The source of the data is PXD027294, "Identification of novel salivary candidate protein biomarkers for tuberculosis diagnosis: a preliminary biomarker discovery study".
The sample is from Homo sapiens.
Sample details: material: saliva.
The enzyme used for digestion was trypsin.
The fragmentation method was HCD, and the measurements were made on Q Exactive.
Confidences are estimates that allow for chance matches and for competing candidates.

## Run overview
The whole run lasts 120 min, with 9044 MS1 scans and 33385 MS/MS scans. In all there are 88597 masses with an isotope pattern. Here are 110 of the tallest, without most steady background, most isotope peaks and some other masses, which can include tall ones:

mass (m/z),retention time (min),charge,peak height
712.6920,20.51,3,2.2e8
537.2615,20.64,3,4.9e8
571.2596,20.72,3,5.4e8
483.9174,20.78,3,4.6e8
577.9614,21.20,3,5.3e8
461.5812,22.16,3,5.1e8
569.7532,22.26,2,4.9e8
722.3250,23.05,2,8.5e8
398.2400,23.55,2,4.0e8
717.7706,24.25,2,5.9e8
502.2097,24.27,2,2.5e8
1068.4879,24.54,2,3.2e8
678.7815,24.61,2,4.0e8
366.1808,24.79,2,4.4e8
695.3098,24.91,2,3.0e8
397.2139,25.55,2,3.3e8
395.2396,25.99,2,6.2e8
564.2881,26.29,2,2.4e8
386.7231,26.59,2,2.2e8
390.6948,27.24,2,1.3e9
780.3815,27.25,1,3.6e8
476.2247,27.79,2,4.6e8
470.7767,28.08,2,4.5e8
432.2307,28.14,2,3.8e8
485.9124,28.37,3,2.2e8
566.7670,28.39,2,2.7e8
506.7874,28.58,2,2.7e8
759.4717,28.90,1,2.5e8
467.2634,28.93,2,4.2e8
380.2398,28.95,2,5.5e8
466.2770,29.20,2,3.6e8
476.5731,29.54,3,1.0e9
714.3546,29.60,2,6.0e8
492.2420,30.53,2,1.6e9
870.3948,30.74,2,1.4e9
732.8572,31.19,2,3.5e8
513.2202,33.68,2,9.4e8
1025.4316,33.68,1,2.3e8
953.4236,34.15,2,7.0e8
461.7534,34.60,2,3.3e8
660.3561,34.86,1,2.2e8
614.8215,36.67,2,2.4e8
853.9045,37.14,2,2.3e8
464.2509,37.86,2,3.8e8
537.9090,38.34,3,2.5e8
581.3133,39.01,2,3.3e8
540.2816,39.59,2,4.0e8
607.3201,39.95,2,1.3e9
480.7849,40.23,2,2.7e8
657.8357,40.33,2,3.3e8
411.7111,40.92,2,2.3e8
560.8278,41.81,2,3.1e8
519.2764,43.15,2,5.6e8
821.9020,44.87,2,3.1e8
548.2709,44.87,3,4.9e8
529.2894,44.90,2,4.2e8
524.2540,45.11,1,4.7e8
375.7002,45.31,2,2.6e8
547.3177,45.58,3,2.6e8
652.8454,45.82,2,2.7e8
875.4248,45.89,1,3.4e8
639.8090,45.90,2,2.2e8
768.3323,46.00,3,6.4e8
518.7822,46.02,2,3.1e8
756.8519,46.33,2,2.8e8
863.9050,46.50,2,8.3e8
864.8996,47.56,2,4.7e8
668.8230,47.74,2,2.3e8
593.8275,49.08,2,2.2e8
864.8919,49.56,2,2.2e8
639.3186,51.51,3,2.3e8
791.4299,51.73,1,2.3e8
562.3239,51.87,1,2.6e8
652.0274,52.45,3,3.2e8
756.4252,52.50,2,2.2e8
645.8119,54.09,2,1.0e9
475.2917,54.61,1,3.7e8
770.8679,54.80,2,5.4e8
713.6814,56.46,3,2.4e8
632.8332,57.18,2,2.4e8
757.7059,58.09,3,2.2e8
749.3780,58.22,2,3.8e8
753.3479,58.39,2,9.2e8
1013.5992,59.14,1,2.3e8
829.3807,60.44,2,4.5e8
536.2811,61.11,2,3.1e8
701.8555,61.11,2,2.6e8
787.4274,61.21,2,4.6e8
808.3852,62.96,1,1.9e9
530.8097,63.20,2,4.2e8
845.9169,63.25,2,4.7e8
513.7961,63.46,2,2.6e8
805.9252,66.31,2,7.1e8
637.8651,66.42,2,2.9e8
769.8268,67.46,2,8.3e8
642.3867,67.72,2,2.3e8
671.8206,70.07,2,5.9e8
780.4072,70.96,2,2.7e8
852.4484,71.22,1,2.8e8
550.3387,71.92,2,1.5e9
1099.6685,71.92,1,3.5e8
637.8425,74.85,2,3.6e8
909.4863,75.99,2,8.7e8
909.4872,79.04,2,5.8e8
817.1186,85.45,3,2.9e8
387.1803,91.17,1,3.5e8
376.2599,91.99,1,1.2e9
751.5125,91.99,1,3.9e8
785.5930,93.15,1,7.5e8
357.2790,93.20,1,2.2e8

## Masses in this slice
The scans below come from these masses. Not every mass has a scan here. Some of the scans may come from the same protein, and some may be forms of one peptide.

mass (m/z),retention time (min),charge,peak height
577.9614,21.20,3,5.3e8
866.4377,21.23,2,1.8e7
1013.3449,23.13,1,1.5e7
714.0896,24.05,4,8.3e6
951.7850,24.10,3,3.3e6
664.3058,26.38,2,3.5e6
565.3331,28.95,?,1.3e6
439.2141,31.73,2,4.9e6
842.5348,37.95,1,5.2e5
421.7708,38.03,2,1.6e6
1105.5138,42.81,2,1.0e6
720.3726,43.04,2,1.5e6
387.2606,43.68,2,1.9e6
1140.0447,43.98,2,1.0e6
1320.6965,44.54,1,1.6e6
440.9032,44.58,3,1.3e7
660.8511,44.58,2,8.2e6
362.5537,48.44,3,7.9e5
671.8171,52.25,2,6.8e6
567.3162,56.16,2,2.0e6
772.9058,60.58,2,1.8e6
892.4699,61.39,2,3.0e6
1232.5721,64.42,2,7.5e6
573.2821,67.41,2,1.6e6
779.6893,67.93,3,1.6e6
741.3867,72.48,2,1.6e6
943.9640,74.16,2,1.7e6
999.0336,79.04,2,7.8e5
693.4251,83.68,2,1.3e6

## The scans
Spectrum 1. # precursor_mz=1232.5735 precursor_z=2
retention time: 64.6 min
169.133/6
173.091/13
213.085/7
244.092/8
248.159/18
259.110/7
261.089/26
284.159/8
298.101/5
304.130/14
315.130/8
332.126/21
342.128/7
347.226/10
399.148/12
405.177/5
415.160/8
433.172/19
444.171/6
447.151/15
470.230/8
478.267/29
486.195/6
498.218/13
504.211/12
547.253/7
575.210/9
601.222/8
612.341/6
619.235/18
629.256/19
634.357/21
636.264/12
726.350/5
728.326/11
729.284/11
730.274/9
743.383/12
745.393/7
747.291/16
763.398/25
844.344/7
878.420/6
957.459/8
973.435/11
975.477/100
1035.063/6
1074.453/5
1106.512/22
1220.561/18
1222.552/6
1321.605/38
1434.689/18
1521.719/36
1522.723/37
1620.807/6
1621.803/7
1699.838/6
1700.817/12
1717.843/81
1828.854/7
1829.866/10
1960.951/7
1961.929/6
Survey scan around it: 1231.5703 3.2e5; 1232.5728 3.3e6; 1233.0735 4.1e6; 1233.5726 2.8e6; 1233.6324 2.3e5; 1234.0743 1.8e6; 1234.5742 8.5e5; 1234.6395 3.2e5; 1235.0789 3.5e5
Possible sequences: unidentified

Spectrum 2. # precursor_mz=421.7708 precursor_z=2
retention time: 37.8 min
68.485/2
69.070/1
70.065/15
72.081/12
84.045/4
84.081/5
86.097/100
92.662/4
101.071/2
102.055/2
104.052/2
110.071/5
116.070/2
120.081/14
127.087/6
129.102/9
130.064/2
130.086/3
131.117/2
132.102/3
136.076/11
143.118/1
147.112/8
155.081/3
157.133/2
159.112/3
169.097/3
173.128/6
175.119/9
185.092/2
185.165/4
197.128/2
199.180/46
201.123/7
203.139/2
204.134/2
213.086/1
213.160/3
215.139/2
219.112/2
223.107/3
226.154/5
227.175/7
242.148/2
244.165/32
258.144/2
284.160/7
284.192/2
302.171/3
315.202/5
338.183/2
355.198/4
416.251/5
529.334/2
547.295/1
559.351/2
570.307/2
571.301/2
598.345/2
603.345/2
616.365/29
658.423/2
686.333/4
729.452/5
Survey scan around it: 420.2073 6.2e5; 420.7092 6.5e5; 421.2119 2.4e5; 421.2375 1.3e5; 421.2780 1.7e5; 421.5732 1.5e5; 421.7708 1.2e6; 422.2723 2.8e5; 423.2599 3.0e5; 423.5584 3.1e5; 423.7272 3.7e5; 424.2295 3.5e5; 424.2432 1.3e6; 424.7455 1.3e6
Possible sequences:
1. LISLTAPK (0.99)
From: NAD(P)H-hydrate epimerase (NAXE, Q8NCW5)
Annotated peaks: imm. L/I = 86.097; a2 = 199.180; y2 = 244.165; y6 = 616.365; imm. P = 70.065; y1-H2O = 129.102; y1 = 147.112; internal IS = 201.123; b2 = 227.175; internal SLT-H2O = 284.160; internal IS-CO = 173.128; y3 = 315.202; y7 = 729.452; y4 = 416.251; y2-H2O = 226.154; imm. K-NH3 = 84.081; internal SLT = 302.171; internal AP = 169.097; y1-NH3 = 130.086; internal LT-H2O = 197.128; internal LT = 215.139; y5 = 529.334

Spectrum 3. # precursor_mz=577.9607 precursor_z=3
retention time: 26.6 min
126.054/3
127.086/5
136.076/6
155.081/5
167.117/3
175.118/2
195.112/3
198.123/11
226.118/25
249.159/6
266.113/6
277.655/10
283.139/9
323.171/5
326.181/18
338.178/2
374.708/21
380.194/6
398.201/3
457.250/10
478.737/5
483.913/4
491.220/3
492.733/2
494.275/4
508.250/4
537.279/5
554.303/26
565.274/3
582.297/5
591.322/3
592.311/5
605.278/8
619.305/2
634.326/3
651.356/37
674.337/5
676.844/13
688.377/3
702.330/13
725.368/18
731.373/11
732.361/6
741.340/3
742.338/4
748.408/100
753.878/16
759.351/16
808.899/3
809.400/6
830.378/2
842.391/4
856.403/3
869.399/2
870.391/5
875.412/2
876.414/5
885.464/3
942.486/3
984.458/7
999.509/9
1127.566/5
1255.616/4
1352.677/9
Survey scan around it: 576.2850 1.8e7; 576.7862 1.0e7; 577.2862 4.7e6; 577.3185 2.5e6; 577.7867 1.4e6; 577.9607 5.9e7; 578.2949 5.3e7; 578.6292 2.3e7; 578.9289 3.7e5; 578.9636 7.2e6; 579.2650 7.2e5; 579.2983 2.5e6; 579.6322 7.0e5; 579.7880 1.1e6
Possible sequences:
1. PQGPPQQGGHPPPPQGR (0.90)
Annotated peaks: y7 = 748.408; y6 = 651.356; y5 = 554.303; b2 = 226.118; y7²⁺ = 374.708; y14²⁺ = 725.368; y6²⁺ = 326.181; y15²⁺ = 753.878; y13²⁺ = 676.844; a2 = 198.123; y4 = 457.250; y5²⁺ = 277.655; b3 = 283.139; y10 = 999.509; y13 = 1352.677; internal PQQGGH = 605.278; b10 = 984.458; b3-NH3 = 266.113; y16-NH3²⁺ = 809.400; b4 = 380.194; internal PPQ = 323.171; internal GP = 155.081; y11 = 1127.566; internal GP-CO = 127.086; y5-NH3 = 537.279; y14³⁺ = 483.913; y12 = 1255.616; internal PPQQG = 508.250; y6-NH3 = 634.326; y8 = 885.464; internal PP = 195.112; internal PPQQGG = 565.274; internal PP-CO = 167.117; y9 = 942.486; b10²⁺ = 492.733; b9-NH3 = 830.378; y1 = 175.118

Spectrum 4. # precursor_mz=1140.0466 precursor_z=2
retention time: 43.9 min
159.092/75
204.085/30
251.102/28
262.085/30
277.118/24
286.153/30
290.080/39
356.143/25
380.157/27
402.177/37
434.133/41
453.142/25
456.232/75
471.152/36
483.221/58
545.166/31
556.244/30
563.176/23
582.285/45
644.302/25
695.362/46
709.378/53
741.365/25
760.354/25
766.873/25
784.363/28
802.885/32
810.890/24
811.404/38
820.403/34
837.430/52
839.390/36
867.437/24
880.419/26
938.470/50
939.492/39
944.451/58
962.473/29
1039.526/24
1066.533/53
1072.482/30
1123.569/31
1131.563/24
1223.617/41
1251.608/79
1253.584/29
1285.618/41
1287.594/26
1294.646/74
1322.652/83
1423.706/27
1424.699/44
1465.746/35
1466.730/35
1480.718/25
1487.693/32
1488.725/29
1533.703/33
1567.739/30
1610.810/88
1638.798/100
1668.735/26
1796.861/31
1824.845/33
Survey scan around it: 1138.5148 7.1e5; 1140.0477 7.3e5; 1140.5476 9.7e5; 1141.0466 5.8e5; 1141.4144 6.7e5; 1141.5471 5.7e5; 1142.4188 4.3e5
Possible sequences:
1. GQNRPGVQTQGQATGSAWVSSY (0.99)
From: Cornulin (CRNN, Q9UBG3)
Annotated peaks: b17 = 1638.798; b13 = 1322.652; b12 = 1251.608; b4 = 456.232; imm. W = 159.092; b10 = 1066.533; b7 = 709.378; b8 = 837.430; b9 = 938.470; b14 iso1 = 1424.699; a12 = 1223.617; internal GSAW = 402.177; b8-NH3 = 820.403; b18 = 1824.845; b11 = 1123.569; b16 = 1567.739; b19²⁺ = 962.473; y2-H2O = 251.102; b14 = 1423.706; y3 = 356.143; b15 = 1480.718; b17-H2O²⁺ = 810.890

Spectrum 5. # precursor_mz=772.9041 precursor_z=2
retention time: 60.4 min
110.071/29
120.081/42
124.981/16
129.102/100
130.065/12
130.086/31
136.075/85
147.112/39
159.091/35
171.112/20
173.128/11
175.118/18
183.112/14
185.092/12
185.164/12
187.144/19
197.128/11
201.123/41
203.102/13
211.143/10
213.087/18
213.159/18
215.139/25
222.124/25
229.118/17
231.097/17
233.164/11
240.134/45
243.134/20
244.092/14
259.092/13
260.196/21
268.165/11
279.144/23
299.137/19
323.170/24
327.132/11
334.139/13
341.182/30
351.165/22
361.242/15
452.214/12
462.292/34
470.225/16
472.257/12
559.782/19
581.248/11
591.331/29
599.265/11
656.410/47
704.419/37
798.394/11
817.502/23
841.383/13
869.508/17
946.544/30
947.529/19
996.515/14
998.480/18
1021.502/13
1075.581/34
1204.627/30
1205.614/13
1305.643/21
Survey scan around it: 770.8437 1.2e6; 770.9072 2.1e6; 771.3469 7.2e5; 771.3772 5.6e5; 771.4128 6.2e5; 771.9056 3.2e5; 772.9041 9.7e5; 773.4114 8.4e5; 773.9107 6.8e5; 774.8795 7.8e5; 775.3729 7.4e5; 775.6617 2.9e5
Possible sequences:
1. [Gln->pyro-Glu]-QKTEEELLETTLK (0.99)
From: Liver carboxylesterase 1 (CES1, P23141)
Annotated peaks: y1-H2O = 129.102; b2 = 240.134; y1 = 147.112; y6 = 704.419; y9 = 1075.581; y4 = 462.292; y1-NH3 = 130.086; b3 = 341.182; y8 = 946.544; y10 = 1204.627; y5 = 591.331; b2-H2O = 222.124; b3-H2O = 323.170; y7 = 817.502; y2 = 260.196; b4 = 470.225; y3 = 361.242; b7 = 841.383; b4-H2O = 452.214; b5-H2O = 581.248; b5 = 599.265

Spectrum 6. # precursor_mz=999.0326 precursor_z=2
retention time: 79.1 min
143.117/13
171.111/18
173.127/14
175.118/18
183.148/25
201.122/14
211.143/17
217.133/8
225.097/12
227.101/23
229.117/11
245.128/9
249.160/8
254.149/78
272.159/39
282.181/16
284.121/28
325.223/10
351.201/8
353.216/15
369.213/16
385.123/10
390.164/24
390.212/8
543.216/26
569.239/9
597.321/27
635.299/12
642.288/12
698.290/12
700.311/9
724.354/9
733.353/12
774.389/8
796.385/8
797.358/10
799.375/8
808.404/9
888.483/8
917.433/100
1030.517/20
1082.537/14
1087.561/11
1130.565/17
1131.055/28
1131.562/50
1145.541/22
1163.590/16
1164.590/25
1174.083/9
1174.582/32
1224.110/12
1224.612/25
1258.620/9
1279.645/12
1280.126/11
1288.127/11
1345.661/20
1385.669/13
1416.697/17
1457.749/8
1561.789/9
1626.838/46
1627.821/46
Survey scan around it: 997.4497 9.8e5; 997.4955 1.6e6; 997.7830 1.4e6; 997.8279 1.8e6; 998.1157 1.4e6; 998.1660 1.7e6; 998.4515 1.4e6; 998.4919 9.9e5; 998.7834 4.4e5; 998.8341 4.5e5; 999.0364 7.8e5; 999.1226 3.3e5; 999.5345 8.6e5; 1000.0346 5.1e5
Possible sequences:
1. GLTVPIASIDIPSGWDVEK (0.99)
From: NAD(P)H-hydrate epimerase (NAXE, Q8NCW5)
Annotated peaks: y8 = 917.433; b3-H2O = 254.149; y15 = 1626.838; b3 = 272.159; internal PIASID = 597.321; internal PSGWD = 543.216; y10 = 1145.541; y12 = 1345.661; y9 = 1030.517; b2 = 171.111; y13 = 1416.697; internal PIA = 282.181; internal PIAS = 369.213; b4-H2O = 353.216; a2 = 143.117; internal PSGWDV = 642.288; y6 = 733.353; y11 = 1258.620

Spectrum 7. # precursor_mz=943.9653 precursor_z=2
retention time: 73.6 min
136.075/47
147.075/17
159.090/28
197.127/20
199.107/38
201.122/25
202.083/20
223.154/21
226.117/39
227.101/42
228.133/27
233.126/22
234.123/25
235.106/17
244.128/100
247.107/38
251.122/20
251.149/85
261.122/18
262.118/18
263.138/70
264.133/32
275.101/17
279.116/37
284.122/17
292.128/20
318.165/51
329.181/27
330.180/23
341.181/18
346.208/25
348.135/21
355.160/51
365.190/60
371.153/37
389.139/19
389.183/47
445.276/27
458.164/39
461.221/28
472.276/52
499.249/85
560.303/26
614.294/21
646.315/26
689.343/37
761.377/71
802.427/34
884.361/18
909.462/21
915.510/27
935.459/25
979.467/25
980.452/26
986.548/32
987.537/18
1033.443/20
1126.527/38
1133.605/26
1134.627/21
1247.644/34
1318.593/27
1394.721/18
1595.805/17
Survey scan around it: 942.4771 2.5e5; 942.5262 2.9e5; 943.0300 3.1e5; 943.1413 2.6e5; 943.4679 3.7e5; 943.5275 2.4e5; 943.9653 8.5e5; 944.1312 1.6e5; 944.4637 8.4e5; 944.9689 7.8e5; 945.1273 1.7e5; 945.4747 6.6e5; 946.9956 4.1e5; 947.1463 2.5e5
Possible sequences:
1. QYNSFNFALLEDVQAK (0.99)
From: Serpin B4 (SERPINB4, P48594)
Annotated peaks: imm. Y = 136.075; y6 = 689.343; y11 = 1247.644; y7 = 802.427; a2 = 264.133; y9 = 986.548; y4 = 445.276; y8 = 915.510; y3-NH3 = 329.181; y10 = 1133.605; y5 = 560.303; p-NH3²⁺ = 935.459; y2-NH3 = 201.122; y3 = 346.208; b2 = 292.128; b3-NH3 = 389.139; y12 = 1394.721; b7-NH3 = 884.361; y14 = 1595.805; b2-NH3 = 275.101

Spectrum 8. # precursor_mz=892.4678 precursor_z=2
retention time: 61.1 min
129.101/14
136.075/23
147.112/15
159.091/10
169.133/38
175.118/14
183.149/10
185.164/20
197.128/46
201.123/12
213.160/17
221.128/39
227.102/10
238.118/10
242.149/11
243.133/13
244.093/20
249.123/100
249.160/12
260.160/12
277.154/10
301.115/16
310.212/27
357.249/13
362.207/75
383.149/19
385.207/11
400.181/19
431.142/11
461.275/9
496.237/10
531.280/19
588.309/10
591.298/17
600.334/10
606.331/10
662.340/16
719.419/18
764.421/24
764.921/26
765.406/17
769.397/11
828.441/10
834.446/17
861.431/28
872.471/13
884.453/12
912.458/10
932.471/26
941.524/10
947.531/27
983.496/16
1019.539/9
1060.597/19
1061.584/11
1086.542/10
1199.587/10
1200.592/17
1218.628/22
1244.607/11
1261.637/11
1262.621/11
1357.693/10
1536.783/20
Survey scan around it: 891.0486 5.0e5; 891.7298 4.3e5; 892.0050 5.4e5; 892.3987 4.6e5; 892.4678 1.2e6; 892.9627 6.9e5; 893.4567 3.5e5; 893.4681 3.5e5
Possible sequences:
1. VSLDVNHFAPDELTVK (0.90)
From: Heat shock protein beta-1 (HSPB1, P04792)
Annotated peaks: b9 = 983.496; y1 = 147.112; y1-H2O = 129.101; y8 = 872.471; b8 = 912.458; y9 = 1019.539

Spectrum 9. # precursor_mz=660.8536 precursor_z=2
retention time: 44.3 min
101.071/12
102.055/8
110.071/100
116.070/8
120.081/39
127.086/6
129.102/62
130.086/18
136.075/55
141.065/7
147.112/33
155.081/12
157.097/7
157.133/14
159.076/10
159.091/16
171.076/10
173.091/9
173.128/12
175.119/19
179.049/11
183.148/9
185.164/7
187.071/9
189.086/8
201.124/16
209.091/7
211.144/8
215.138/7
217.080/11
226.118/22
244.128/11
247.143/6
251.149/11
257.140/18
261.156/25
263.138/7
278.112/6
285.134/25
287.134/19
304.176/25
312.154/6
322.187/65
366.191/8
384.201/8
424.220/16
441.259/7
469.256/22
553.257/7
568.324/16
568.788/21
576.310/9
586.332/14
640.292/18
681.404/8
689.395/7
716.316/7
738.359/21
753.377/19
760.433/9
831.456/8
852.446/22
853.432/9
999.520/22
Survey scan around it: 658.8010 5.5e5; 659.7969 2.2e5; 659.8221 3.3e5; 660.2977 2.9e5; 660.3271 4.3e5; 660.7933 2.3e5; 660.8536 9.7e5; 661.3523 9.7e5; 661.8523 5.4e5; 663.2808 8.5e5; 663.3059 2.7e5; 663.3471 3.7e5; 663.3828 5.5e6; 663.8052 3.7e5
Possible sequences:
1. ALHFVISEYNK (0.99)
From: Cystatin-SA (CST2, P09228)
Annotated peaks: imm. H = 110.071; b3 = 322.187; y1-H2O = 129.102; imm. Y = 136.075; imm. F = 120.081; y1 = 147.112; internal HF = 285.134; y2 = 261.156; b3-H2O = 304.176; y7 = 852.446; b4 = 469.256; y8 = 999.520; y9²⁺ = 568.788; y6 = 753.377; y1-NH3 = 130.086; internal HF-CO = 257.140; y5 = 640.292; y3 = 424.220; b5 = 568.324; internal IS = 201.124; a2 = 157.133; internal IS-CO = 173.128; y2-NH3 = 244.128; internal LH = 251.149; internal SE = 217.080; imm. E = 102.055; b6 = 681.404; internal SE-CO = 189.086; internal HFV = 384.201; a4 = 441.259; y4 = 553.257; internal YN = 278.112; internal FV = 247.143

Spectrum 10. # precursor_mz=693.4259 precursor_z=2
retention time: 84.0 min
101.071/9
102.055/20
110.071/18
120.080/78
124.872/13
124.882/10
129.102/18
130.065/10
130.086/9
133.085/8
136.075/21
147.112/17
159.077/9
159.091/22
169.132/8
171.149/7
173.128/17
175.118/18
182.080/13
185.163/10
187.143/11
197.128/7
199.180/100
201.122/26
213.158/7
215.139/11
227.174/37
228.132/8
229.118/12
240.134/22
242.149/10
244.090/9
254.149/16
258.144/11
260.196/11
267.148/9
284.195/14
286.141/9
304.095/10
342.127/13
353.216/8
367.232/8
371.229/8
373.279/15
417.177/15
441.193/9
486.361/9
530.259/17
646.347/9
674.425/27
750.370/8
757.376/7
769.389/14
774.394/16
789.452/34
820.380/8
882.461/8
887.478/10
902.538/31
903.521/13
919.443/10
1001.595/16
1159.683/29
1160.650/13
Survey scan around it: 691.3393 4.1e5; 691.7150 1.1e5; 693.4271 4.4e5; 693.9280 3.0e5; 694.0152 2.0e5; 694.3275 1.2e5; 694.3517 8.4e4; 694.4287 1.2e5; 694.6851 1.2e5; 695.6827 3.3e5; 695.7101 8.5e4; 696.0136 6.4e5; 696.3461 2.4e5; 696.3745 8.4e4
Possible sequences:
1. LLGTVIDGMLLLK (0.99)
From: Liver carboxylesterase 1 (CES1, P23141)
Annotated peaks: a2 = 199.180; b2 = 227.174; y7 = 789.452; y8 = 902.538; y11 = 1159.683; y6 = 674.425; internal GTV-H2O = 240.134; y1-H2O = 129.102; y1 = 147.112; y9 = 1001.595; internal IDGM = 417.177; y3 = 373.279; b3 = 284.195; y2 = 260.196; internal GTV = 258.144; internal DGM = 304.095; y1-NH3 = 130.086; y4 = 486.361; internal IDG = 286.141; b4-H2O = 367.232; b9-H2O = 882.461; internal LGTV = 371.229

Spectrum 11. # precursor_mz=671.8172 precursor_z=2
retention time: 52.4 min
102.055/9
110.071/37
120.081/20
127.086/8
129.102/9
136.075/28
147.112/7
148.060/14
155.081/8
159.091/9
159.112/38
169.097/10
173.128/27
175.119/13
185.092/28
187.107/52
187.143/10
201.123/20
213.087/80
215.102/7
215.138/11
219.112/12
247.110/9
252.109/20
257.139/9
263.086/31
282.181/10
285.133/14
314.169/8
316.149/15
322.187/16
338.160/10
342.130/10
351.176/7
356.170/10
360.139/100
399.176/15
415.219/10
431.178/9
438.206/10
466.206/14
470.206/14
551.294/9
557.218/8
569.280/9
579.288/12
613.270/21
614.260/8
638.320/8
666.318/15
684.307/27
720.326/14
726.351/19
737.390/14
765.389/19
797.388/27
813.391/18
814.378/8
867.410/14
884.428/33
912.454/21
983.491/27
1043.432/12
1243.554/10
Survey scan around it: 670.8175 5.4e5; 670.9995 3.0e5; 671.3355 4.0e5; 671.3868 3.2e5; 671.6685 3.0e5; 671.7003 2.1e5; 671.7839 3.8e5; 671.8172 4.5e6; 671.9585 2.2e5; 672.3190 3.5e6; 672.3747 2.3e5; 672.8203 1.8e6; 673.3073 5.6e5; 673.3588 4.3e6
Relative to scan 8, the neutral mass is about 441.30 Da lighter. Shared peaks include that scan's b8 and b9. Shifted by that mass: that scan's y8 to 431.178 (y4 here).
Possible sequences:
1. VSLDVNHFAPDE (0.99)
From: Heat shock protein beta-1 (HSPB1, P04792)
Annotated peaks: y3 = 360.139; b2 = 187.107; a2 = 159.112; imm. H = 110.071; y2 = 263.086; b9 = 983.491; b8 = 912.454; y11-H2O²⁺ = 613.270; imm. F = 120.081; b7 = 765.389; internal NHF = 399.176; internal SLD = 316.149; y1 = 148.060; a7 = 737.390; internal DVNH = 466.206; y9 = 1043.432; internal HFA = 356.170; b4 = 415.219; y3-H2O = 342.130; b3-H2O = 282.181; y11 = 1243.554; b2-H2O = 169.097; y4 = 431.178; imm. E = 102.055; internal VNH = 351.176

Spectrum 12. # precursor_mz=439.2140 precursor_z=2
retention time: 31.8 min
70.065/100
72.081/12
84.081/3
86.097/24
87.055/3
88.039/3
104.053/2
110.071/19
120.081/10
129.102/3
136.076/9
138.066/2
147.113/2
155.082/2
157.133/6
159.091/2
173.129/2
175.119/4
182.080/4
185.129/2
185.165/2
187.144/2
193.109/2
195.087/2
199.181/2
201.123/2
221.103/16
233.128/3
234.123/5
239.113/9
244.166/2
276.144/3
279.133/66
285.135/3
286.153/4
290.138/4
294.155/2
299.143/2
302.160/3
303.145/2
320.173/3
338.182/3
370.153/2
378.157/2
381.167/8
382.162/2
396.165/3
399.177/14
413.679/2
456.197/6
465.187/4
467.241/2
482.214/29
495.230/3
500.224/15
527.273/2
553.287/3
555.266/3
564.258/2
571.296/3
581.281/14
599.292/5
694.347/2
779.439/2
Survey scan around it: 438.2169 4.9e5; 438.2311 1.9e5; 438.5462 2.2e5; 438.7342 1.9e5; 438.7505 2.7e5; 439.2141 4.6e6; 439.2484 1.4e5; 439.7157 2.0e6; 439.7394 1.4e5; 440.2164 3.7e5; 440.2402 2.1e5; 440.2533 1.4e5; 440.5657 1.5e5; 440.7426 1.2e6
Possible sequences:
1. NFHTVPY (0.85)
From: Liver carboxylesterase 1 (CES1, P23141)
Annotated peaks: imm. P = 70.065; y2 = 279.133; b4-H2O = 482.214; imm. H = 110.071; internal HT-H2O = 221.103; b4 = 500.224; b5-H2O = 581.281; b3 = 399.177; imm. V = 72.081; imm. F = 120.081; internal HT = 239.113; imm. Y = 136.076; b3-H2O = 381.167; a2 = 234.123; b5 = 599.292; y1 = 182.080; a1 = 87.055; internal HTV-H2O = 320.173; internal FH = 285.135; internal HTV = 338.182; a5 = 571.296; internal TV = 201.123; internal TV-CO = 173.129

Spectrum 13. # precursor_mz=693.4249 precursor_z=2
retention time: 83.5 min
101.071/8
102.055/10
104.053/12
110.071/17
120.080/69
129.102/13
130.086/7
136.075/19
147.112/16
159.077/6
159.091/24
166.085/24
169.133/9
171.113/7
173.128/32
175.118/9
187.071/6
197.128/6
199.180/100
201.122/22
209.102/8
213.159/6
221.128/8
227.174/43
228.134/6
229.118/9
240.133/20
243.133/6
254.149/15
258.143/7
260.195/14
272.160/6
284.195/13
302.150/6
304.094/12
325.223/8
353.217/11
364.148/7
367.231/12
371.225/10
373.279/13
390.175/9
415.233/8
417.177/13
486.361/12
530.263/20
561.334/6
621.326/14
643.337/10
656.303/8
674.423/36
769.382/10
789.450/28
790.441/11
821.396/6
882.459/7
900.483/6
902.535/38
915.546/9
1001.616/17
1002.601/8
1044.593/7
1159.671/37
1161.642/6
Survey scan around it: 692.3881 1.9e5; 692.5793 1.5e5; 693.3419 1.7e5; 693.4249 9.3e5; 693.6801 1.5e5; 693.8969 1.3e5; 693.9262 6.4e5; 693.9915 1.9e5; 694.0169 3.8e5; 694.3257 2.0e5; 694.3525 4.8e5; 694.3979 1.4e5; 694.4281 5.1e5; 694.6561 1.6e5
Same precursor as scan 10. Shared peaks include that scan's y1, y2, y3, y4, y6, y7, y8 and y11.
Possible sequences:
1. LLGTVIDGMLLLK (0.99)
From: Liver carboxylesterase 1 (CES1, P23141)
Annotated peaks: a2 = 199.180; b2 = 227.174; y8 = 902.535; y11 = 1159.671; y6 = 674.423; internal TV-CO = 173.128; y7 = 789.450; internal TV = 201.122; internal GTV-H2O = 240.133; y1 = 147.112; internal LGT-H2O = 254.149; y2 = 260.195; internal IDGM = 417.177; y1-H2O = 129.102; b3 = 284.195; y3 = 373.279; imm. M = 104.053; b4-H2O = 367.231; internal DGM = 304.094; y4 = 486.361; internal LGTV = 371.225; internal ID = 229.118; internal GMLL = 415.233; y1-NH3 = 130.086; internal LG = 171.113; internal GTV = 258.143; b9 = 900.483; internal VI = 213.159; internal GT = 159.077; internal GML = 302.150; internal LGT = 272.160

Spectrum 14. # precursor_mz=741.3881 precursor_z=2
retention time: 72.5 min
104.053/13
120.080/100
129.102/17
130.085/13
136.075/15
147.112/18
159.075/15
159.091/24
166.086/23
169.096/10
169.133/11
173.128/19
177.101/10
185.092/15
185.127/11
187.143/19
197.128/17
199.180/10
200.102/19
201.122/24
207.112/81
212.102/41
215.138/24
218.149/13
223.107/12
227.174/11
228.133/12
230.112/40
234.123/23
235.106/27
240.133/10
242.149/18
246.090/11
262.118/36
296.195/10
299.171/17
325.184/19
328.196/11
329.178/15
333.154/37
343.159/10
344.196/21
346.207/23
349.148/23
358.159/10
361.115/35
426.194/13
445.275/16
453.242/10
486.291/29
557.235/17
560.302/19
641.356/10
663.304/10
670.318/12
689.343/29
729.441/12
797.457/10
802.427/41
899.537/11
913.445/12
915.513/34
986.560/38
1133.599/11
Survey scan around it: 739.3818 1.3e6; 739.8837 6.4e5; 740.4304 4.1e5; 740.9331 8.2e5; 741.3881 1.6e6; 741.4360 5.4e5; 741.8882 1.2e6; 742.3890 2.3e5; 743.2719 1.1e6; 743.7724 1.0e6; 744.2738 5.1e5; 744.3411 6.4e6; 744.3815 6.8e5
Against scan 7, the neutral mass is about 405.15 Da lighter. Shared peaks include scan 7's y3, y4, y5, y6, y7 and y8.
Possible sequences:
1. SFNFALLEDVQAK (0.99)
From: Serpin B4 (SERPINB4, P48594)
Annotated peaks: imm. F = 120.080; a2 = 207.112; y7 = 802.427; internal NFA = 333.154; internal FN = 262.118; y8 = 915.513; y6 = 689.343; b2 = 235.106; y2-NH3 = 201.122; y3 = 346.207; b3 = 349.148; internal FN-CO = 234.123; y5 = 560.302; internal QA = 200.102; y1 = 147.112; internal VQA = 299.171; y1-H2O = 129.102; y4 = 445.275; y3-NH3 = 329.178; y1-NH3 = 130.085; y2 = 218.149; internal VQ = 228.133; y3-H2O = 328.196; internal AL = 185.127; internal LL = 227.174; internal LL-CO = 199.180; internal DVQ = 343.159; internal LED = 358.159

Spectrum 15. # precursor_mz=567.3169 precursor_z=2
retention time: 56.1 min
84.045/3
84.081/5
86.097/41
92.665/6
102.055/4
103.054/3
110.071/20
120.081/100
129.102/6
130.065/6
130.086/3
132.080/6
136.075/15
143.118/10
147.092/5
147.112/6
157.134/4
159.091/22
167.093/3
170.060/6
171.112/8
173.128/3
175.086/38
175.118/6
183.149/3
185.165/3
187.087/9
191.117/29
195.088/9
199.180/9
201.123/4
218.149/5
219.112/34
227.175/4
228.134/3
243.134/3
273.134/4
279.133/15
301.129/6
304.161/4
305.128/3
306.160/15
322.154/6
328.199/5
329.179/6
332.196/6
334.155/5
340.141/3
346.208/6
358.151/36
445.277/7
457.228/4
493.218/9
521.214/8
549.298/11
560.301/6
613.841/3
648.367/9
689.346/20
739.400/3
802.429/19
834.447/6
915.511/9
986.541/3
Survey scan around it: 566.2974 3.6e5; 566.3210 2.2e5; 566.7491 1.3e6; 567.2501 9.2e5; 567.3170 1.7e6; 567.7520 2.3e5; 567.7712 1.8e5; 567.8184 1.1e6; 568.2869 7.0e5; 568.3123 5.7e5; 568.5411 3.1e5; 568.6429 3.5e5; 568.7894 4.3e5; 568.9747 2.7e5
Compared with scan 14, the neutral mass is about 348.14 Da lighter. Shared peaks include scan 14's y1, y2, y3, y5, y7 and y8.
Possible sequences:
1. FALLEDVQAK (0.90)
From: Serpin B4 (SERPINB4, P48594)
Annotated peaks: imm. F = 120.081; imm. L/I = 86.097; b2 = 219.112; a2 = 191.117; b6 = 689.346; y7 = 802.429; y8 = 915.511; internal LL-CO = 199.180; b4 = 445.277; b3 = 332.196; y1-H2O = 129.102; y5 = 560.301; y3-NH3 = 329.179; y1 = 147.112; y3 = 346.208; y3-H2O = 328.199; imm. K-NH3 = 84.081; y2 = 218.149; internal LL = 227.175; y2-NH3 = 201.123; imm. E = 102.055; internal LEDV = 457.228; internal LE = 243.134; imm. E-H2O = 84.045; y1-NH3 = 130.086; internal VQ = 228.134; y9 = 986.541

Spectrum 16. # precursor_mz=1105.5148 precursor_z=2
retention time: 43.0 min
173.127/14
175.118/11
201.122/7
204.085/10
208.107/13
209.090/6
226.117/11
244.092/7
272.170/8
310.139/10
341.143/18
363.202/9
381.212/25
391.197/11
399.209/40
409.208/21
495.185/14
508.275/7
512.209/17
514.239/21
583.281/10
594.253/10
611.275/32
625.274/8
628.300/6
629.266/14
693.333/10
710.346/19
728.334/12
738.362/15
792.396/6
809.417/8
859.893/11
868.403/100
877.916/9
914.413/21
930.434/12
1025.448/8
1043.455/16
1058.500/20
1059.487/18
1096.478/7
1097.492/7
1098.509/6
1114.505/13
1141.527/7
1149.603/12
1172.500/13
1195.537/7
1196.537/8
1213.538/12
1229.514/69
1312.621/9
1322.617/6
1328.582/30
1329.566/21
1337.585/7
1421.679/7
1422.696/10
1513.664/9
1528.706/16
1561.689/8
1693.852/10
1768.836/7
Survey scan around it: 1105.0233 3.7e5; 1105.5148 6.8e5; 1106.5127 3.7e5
Possible sequences:
1. QGDRQPTVVGEEWVDDHSR (0.99)
From: Cornulin (CRNN, Q9UBG3)
Annotated peaks: y15-H2O²⁺ = 868.403; y10 = 1229.514; y3 = 399.209; y11 = 1328.582; y4 = 514.239; y7 = 914.413; y13 = 1528.706; y8 = 1043.455; y5 = 629.266; y9 = 1172.500; y6 = 728.334; y1 = 175.118; y8-H2O = 1025.448

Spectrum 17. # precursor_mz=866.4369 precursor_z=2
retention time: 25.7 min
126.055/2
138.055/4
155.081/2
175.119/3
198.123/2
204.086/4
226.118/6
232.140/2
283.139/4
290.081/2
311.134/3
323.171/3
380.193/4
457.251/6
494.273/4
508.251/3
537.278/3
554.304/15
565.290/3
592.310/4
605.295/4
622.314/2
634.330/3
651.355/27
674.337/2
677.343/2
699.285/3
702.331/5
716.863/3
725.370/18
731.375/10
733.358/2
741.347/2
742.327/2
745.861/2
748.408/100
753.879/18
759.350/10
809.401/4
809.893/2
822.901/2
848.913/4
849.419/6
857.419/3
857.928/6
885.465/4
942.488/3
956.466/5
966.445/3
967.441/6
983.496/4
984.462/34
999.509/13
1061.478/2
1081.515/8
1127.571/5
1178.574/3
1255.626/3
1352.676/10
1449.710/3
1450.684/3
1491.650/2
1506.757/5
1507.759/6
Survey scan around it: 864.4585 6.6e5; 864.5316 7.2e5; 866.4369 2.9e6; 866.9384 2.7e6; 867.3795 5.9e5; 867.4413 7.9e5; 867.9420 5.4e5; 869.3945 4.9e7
The same neutral mass as scan 3, at another charge. The peaks in common include that scan's y8, y9, y10, y11, y12, y13, y14²⁺ and y15²⁺.
Possible sequences:
1. PQGPPQQGGHPPPPQGR (0.90)
Annotated peaks: y7 = 748.408; b10 = 984.462; y6 = 651.355; y14²⁺ = 725.370; y15²⁺ = 753.879; y5 = 554.304; y10 = 999.509; y13 = 1352.676; y7-NH3 = 731.375; b11 = 1081.515; y4 = 457.251; b2 = 226.118; y15 iso1 = 1507.759; b10-NH3 = 967.441; p-NH3²⁺ = 857.928; a10 = 956.466; y15 = 1506.757; y11 = 1127.571; b3 = 283.139; y8 = 885.465; y16-NH3²⁺ = 809.401; b4 = 380.193; y5-NH3 = 537.278; y9 = 942.488; b12 = 1178.574; internal PPQ = 323.171; y1 = 175.119; y6-NH3 = 634.330; internal PPQQG = 508.251; y14-NH3²⁺ = 716.863; y12 = 1255.626; b10-H2O = 966.445; y2 = 232.140; b7 = 733.358; internal GP = 155.081; a2 = 198.123

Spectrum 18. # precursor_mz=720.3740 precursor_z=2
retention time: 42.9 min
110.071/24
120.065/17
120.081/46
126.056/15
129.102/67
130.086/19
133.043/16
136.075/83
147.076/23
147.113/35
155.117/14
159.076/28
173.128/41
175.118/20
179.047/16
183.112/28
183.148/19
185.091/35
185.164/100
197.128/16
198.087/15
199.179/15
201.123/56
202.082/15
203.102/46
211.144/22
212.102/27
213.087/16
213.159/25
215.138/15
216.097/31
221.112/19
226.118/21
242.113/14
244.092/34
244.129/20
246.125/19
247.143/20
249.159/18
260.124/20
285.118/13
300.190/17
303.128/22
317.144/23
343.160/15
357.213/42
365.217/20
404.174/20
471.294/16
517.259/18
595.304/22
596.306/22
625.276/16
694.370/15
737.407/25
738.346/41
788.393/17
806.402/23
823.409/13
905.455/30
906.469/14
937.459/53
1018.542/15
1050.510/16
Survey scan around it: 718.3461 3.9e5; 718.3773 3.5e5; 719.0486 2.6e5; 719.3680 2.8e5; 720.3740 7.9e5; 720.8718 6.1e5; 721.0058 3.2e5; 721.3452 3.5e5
Possible sequences:
1. KDLYANTVLSGGTT (0.99)
From: Actin, cytoplasmic 2 (ACTG1, P63261) (or a close relative)
Annotated peaks: imm. Y = 136.075; y2-H2O = 203.102; b3 = 357.213; internal GGT = 216.097; y4-H2O = 317.144; b7 = 806.402; internal SGGT = 303.128; b2-H2O = 226.118; b2 = 244.129; y3-H2O = 260.124; y5-H2O = 404.174; y2 = 221.112; y6-H2O = 517.259; y1 = 120.065; b7-H2O = 788.393; internal VLS = 300.190; b9 = 1018.542; internal GGT-H2O = 198.087; internal SGG = 202.082

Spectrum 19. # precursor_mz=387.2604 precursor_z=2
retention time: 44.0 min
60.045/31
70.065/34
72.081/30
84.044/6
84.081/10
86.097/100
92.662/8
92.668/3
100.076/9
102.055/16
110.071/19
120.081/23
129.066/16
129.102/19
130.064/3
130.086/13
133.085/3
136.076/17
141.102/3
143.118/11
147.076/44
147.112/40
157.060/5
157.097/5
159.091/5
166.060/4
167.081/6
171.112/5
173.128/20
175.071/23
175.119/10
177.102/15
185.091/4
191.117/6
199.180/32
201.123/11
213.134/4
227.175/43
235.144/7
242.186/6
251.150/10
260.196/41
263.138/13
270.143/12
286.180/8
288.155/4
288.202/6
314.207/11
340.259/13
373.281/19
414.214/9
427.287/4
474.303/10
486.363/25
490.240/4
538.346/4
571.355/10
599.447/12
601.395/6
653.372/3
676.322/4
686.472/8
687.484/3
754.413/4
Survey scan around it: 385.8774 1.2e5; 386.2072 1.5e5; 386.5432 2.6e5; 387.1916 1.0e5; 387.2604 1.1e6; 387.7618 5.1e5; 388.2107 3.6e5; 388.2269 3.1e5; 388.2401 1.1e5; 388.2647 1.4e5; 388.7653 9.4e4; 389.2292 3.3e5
Possible sequences:
1. SSLIILK (0.98)
From: Titin (TTN, Q8WZ42) (or a close relative)
Annotated peaks: imm. L/I = 86.097; a2 = 147.076; internal LI = 227.175; y2 = 260.196; y1 = 147.112; internal LI-CO = 199.180; a1 = 60.045; y4 = 486.363; b2 = 175.071; internal SL-CO = 173.128; y3 = 373.281; y1-H2O = 129.102; internal LII = 340.259; y1-NH3 = 130.086; b3-H2O = 270.143; y5 = 599.447; internal SLI = 314.207; internal SL = 201.123; imm. K-NH3 = 84.081; y2-H2O = 242.186; b2-H2O = 157.060; internal SLII = 427.287; b3 = 288.155

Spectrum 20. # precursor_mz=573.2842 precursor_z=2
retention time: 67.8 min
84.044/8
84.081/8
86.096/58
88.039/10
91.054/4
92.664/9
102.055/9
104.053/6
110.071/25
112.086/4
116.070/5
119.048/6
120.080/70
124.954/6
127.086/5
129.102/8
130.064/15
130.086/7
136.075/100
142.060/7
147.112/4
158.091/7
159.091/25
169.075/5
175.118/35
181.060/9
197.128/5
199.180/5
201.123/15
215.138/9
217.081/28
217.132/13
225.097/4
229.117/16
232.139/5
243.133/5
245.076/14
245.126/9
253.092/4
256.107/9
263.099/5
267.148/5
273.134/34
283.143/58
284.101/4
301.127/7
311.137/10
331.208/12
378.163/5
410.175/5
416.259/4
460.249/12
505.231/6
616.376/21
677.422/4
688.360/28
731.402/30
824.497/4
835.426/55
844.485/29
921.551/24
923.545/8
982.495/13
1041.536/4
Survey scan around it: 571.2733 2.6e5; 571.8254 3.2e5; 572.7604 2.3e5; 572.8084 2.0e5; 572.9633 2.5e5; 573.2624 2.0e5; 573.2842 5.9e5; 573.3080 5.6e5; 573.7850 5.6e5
Possible sequences:
1. YFFDIEVGR (0.99)
From: Cystatin-SA (CST2, P09228)
Annotated peaks: imm. Y = 136.075; imm. F = 120.080; imm. L/I = 86.096; a2 = 283.143; y7 = 835.426; y1 = 175.118; y6 = 688.360; internal DI = 229.117; internal DI-CO = 201.123; y8 = 982.495; y3 = 331.208; y4 = 460.249; b2 = 311.137; imm. D = 88.039; internal IE-CO = 215.138; imm. E = 102.055; imm. E-H2O = 84.044; y1-NH3 = 158.091; y2 = 232.139; internal IE = 243.133; internal FD = 263.099; imm. R-NH3 = 112.086

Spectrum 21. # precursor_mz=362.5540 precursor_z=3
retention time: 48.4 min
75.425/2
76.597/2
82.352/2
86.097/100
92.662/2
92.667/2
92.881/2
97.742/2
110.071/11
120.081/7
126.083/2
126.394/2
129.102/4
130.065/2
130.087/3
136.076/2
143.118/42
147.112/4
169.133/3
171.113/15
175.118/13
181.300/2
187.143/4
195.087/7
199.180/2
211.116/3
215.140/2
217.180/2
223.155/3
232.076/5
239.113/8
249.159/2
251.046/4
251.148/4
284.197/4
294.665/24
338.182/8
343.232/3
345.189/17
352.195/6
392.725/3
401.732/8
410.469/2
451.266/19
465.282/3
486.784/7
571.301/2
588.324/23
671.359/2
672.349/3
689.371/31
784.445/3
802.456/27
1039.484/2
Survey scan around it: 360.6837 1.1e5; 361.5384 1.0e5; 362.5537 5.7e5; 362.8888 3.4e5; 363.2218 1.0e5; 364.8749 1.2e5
Possible sequences:
1. LGILTHLYR (0.99)
From: N-acetyl-D-glucosamine kinase (NAGK, Q9UJ70)
Annotated peaks: imm. L/I = 86.097; a2 = 143.118; y5 = 689.371; y6 = 802.456; y4²⁺ = 294.665; y4 = 588.324; y3 = 451.266; y5²⁺ = 345.189; b2 = 171.113; y1 = 175.118; imm. H = 110.071; y2 = 338.182; internal TH = 239.113; y6²⁺ = 401.732; y8²⁺ = 486.784; internal LTH = 352.195; internal HL = 251.148; internal LT-CO = 187.143; b3 = 284.197; y6-H2O²⁺ = 392.725; y6-H2O = 784.445; internal ILTH = 465.282; internal HL-CO = 223.155; y5-NH3 = 672.349; imm. Y = 136.076; y5-H2O = 671.359; internal LT = 215.140; y4-NH3 = 571.301

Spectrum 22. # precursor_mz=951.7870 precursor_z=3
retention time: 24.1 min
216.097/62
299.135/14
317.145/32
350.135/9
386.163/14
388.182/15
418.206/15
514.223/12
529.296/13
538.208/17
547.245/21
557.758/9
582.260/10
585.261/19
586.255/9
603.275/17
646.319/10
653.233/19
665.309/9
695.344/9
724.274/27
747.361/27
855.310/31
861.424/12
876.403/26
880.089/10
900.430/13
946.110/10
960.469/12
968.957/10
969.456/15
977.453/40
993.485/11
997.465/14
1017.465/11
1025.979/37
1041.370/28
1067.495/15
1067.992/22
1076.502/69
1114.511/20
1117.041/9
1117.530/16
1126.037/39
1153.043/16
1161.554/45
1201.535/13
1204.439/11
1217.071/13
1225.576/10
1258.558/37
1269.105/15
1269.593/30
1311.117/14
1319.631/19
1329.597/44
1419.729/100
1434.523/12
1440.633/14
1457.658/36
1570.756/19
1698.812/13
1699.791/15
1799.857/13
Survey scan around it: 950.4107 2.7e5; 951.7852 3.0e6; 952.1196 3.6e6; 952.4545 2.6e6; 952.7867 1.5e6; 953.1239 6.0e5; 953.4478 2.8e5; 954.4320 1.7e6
Possible sequences:
1. SQTSQAVTGGHTQIQAGSHTETVEQDR (0.99)
From: Cornulin (CRNN, Q9UBG3)
Annotated peaks: y20²⁺ = 1076.502; b2 = 216.097; y22²⁺ = 1161.554; y12 = 1329.597; y8 = 977.453; y21²⁺ = 1126.037; y11 = 1258.558; y19²⁺ = 1025.979; y13 = 1457.658; b3 = 317.145; y6 = 747.361; y7 = 876.403; y20-NH3²⁺ = 1067.992; y4 = 547.245; y9 = 1114.511; y14 = 1570.756; b6-H2O = 585.261; y25²⁺ = 1319.631; b6 = 603.275; y21-NH3²⁺ = 1117.530; y22-NH3²⁺ = 1153.043; y20-H2O²⁺ = 1067.495; y24²⁺ = 1269.105; y3 = 418.206; y17²⁺ iso1 = 969.456; internal TSQA = 388.182; y25-NH3²⁺ = 1311.117; y13-NH3 = 1440.633; y18²⁺ = 997.465; b3-H2O = 299.135; b4-H2O = 386.163; y15 = 1698.812; y23-NH3²⁺ = 1217.071; y16 = 1799.857; y10 = 1201.535; y16²⁺ = 900.430; b5-H2O = 514.223; b18-H2O²⁺ = 861.424; y19-NH3²⁺ = 1017.465; y17²⁺ = 968.957; p-NH3³⁺ = 946.110; y25³⁺ = 880.089; y5 = 646.319; y23²⁺ = 1225.576; y12²⁺ = 665.309; y21-H2O²⁺ = 1117.041; y9²⁺ = 557.758

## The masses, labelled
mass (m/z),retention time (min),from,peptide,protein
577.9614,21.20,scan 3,PQGPPQQGGHPPPPQGR,-
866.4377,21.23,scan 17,PQGPPQQGGHPPPPQGR,-
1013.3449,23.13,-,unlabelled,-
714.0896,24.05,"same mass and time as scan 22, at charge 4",SQTSQAVTGGHTQIQAGSHTETVEQDR,CRNN
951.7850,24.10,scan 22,SQTSQAVTGGHTQIQAGSHTETVEQDR,CRNN
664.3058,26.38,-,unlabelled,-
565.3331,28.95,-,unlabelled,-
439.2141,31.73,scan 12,NFHTVPY,CES1
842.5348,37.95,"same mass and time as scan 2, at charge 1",LISLTAPK,NAXE
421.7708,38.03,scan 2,LISLTAPK,NAXE
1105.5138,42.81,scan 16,QGDRQPTVVGEEWVDDHSR,CRNN
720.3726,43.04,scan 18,KDLYANTVLSGGTT,ACTG1 (or a close relative)
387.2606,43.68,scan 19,SSLIILK,TTN (or a close relative)
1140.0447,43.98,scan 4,GQNRPGVQTQGQATGSAWVSSY,CRNN
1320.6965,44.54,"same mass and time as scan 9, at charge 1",ALHFVISEYNK,CST2
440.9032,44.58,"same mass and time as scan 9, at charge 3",ALHFVISEYNK,CST2
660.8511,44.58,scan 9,ALHFVISEYNK,CST2
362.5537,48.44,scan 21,LGILTHLYR,NAGK
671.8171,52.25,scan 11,VSLDVNHFAPDE,HSPB1
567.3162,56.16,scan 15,FALLEDVQAK,SERPINB4
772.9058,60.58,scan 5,[Gln->pyro-Glu]-QKTEEELLETTLK,CES1
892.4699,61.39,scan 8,VSLDVNHFAPDELTVK,HSPB1
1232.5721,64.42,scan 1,unlabelled,-
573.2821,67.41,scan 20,YFFDIEVGR,CST2
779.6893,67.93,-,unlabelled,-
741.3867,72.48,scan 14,SFNFALLEDVQAK,SERPINB4
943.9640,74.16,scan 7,QYNSFNFALLEDVQAK,SERPINB4
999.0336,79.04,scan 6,GLTVPIASIDIPSGWDVEK,NAXE
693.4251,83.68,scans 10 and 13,LLGTVIDGMLLLK,CES1

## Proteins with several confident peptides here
- Scans 2 and 6: 2 peptides of NAD(P)H-hydrate epimerase (NAXE, Q8NCW5). These scans cover residues 209-227 and 238-245 of its 288 residues.
- Scans 4, 16 and 22: 3 peptides of Cornulin (CRNN, Q9UBG3). These scans cover residues 146-167, 336-362 and 430-448 of its 495 residues.
- Scans 5, 10, 12 and 13: 3 peptides of Liver carboxylesterase 1 (CES1, P23141). These scans cover residues 288-300, 318-330 and 340-346 of its 567 residues.
- Scans 7, 14 and 15: 3 peptides of Serpin B4 (SERPINB4, P48594). These scans cover residues 215-230 of its 390 residues.
- Scans 8 and 11: 2 peptides of Heat shock protein beta-1 (HSPB1, P04792). These scans cover residues 97-112 of its 205 residues.
- Scans 9 and 20: 2 peptides of Cystatin-SA (CST2, P09228). These scans cover residues 47-57 and 83-91 of its 141 residues.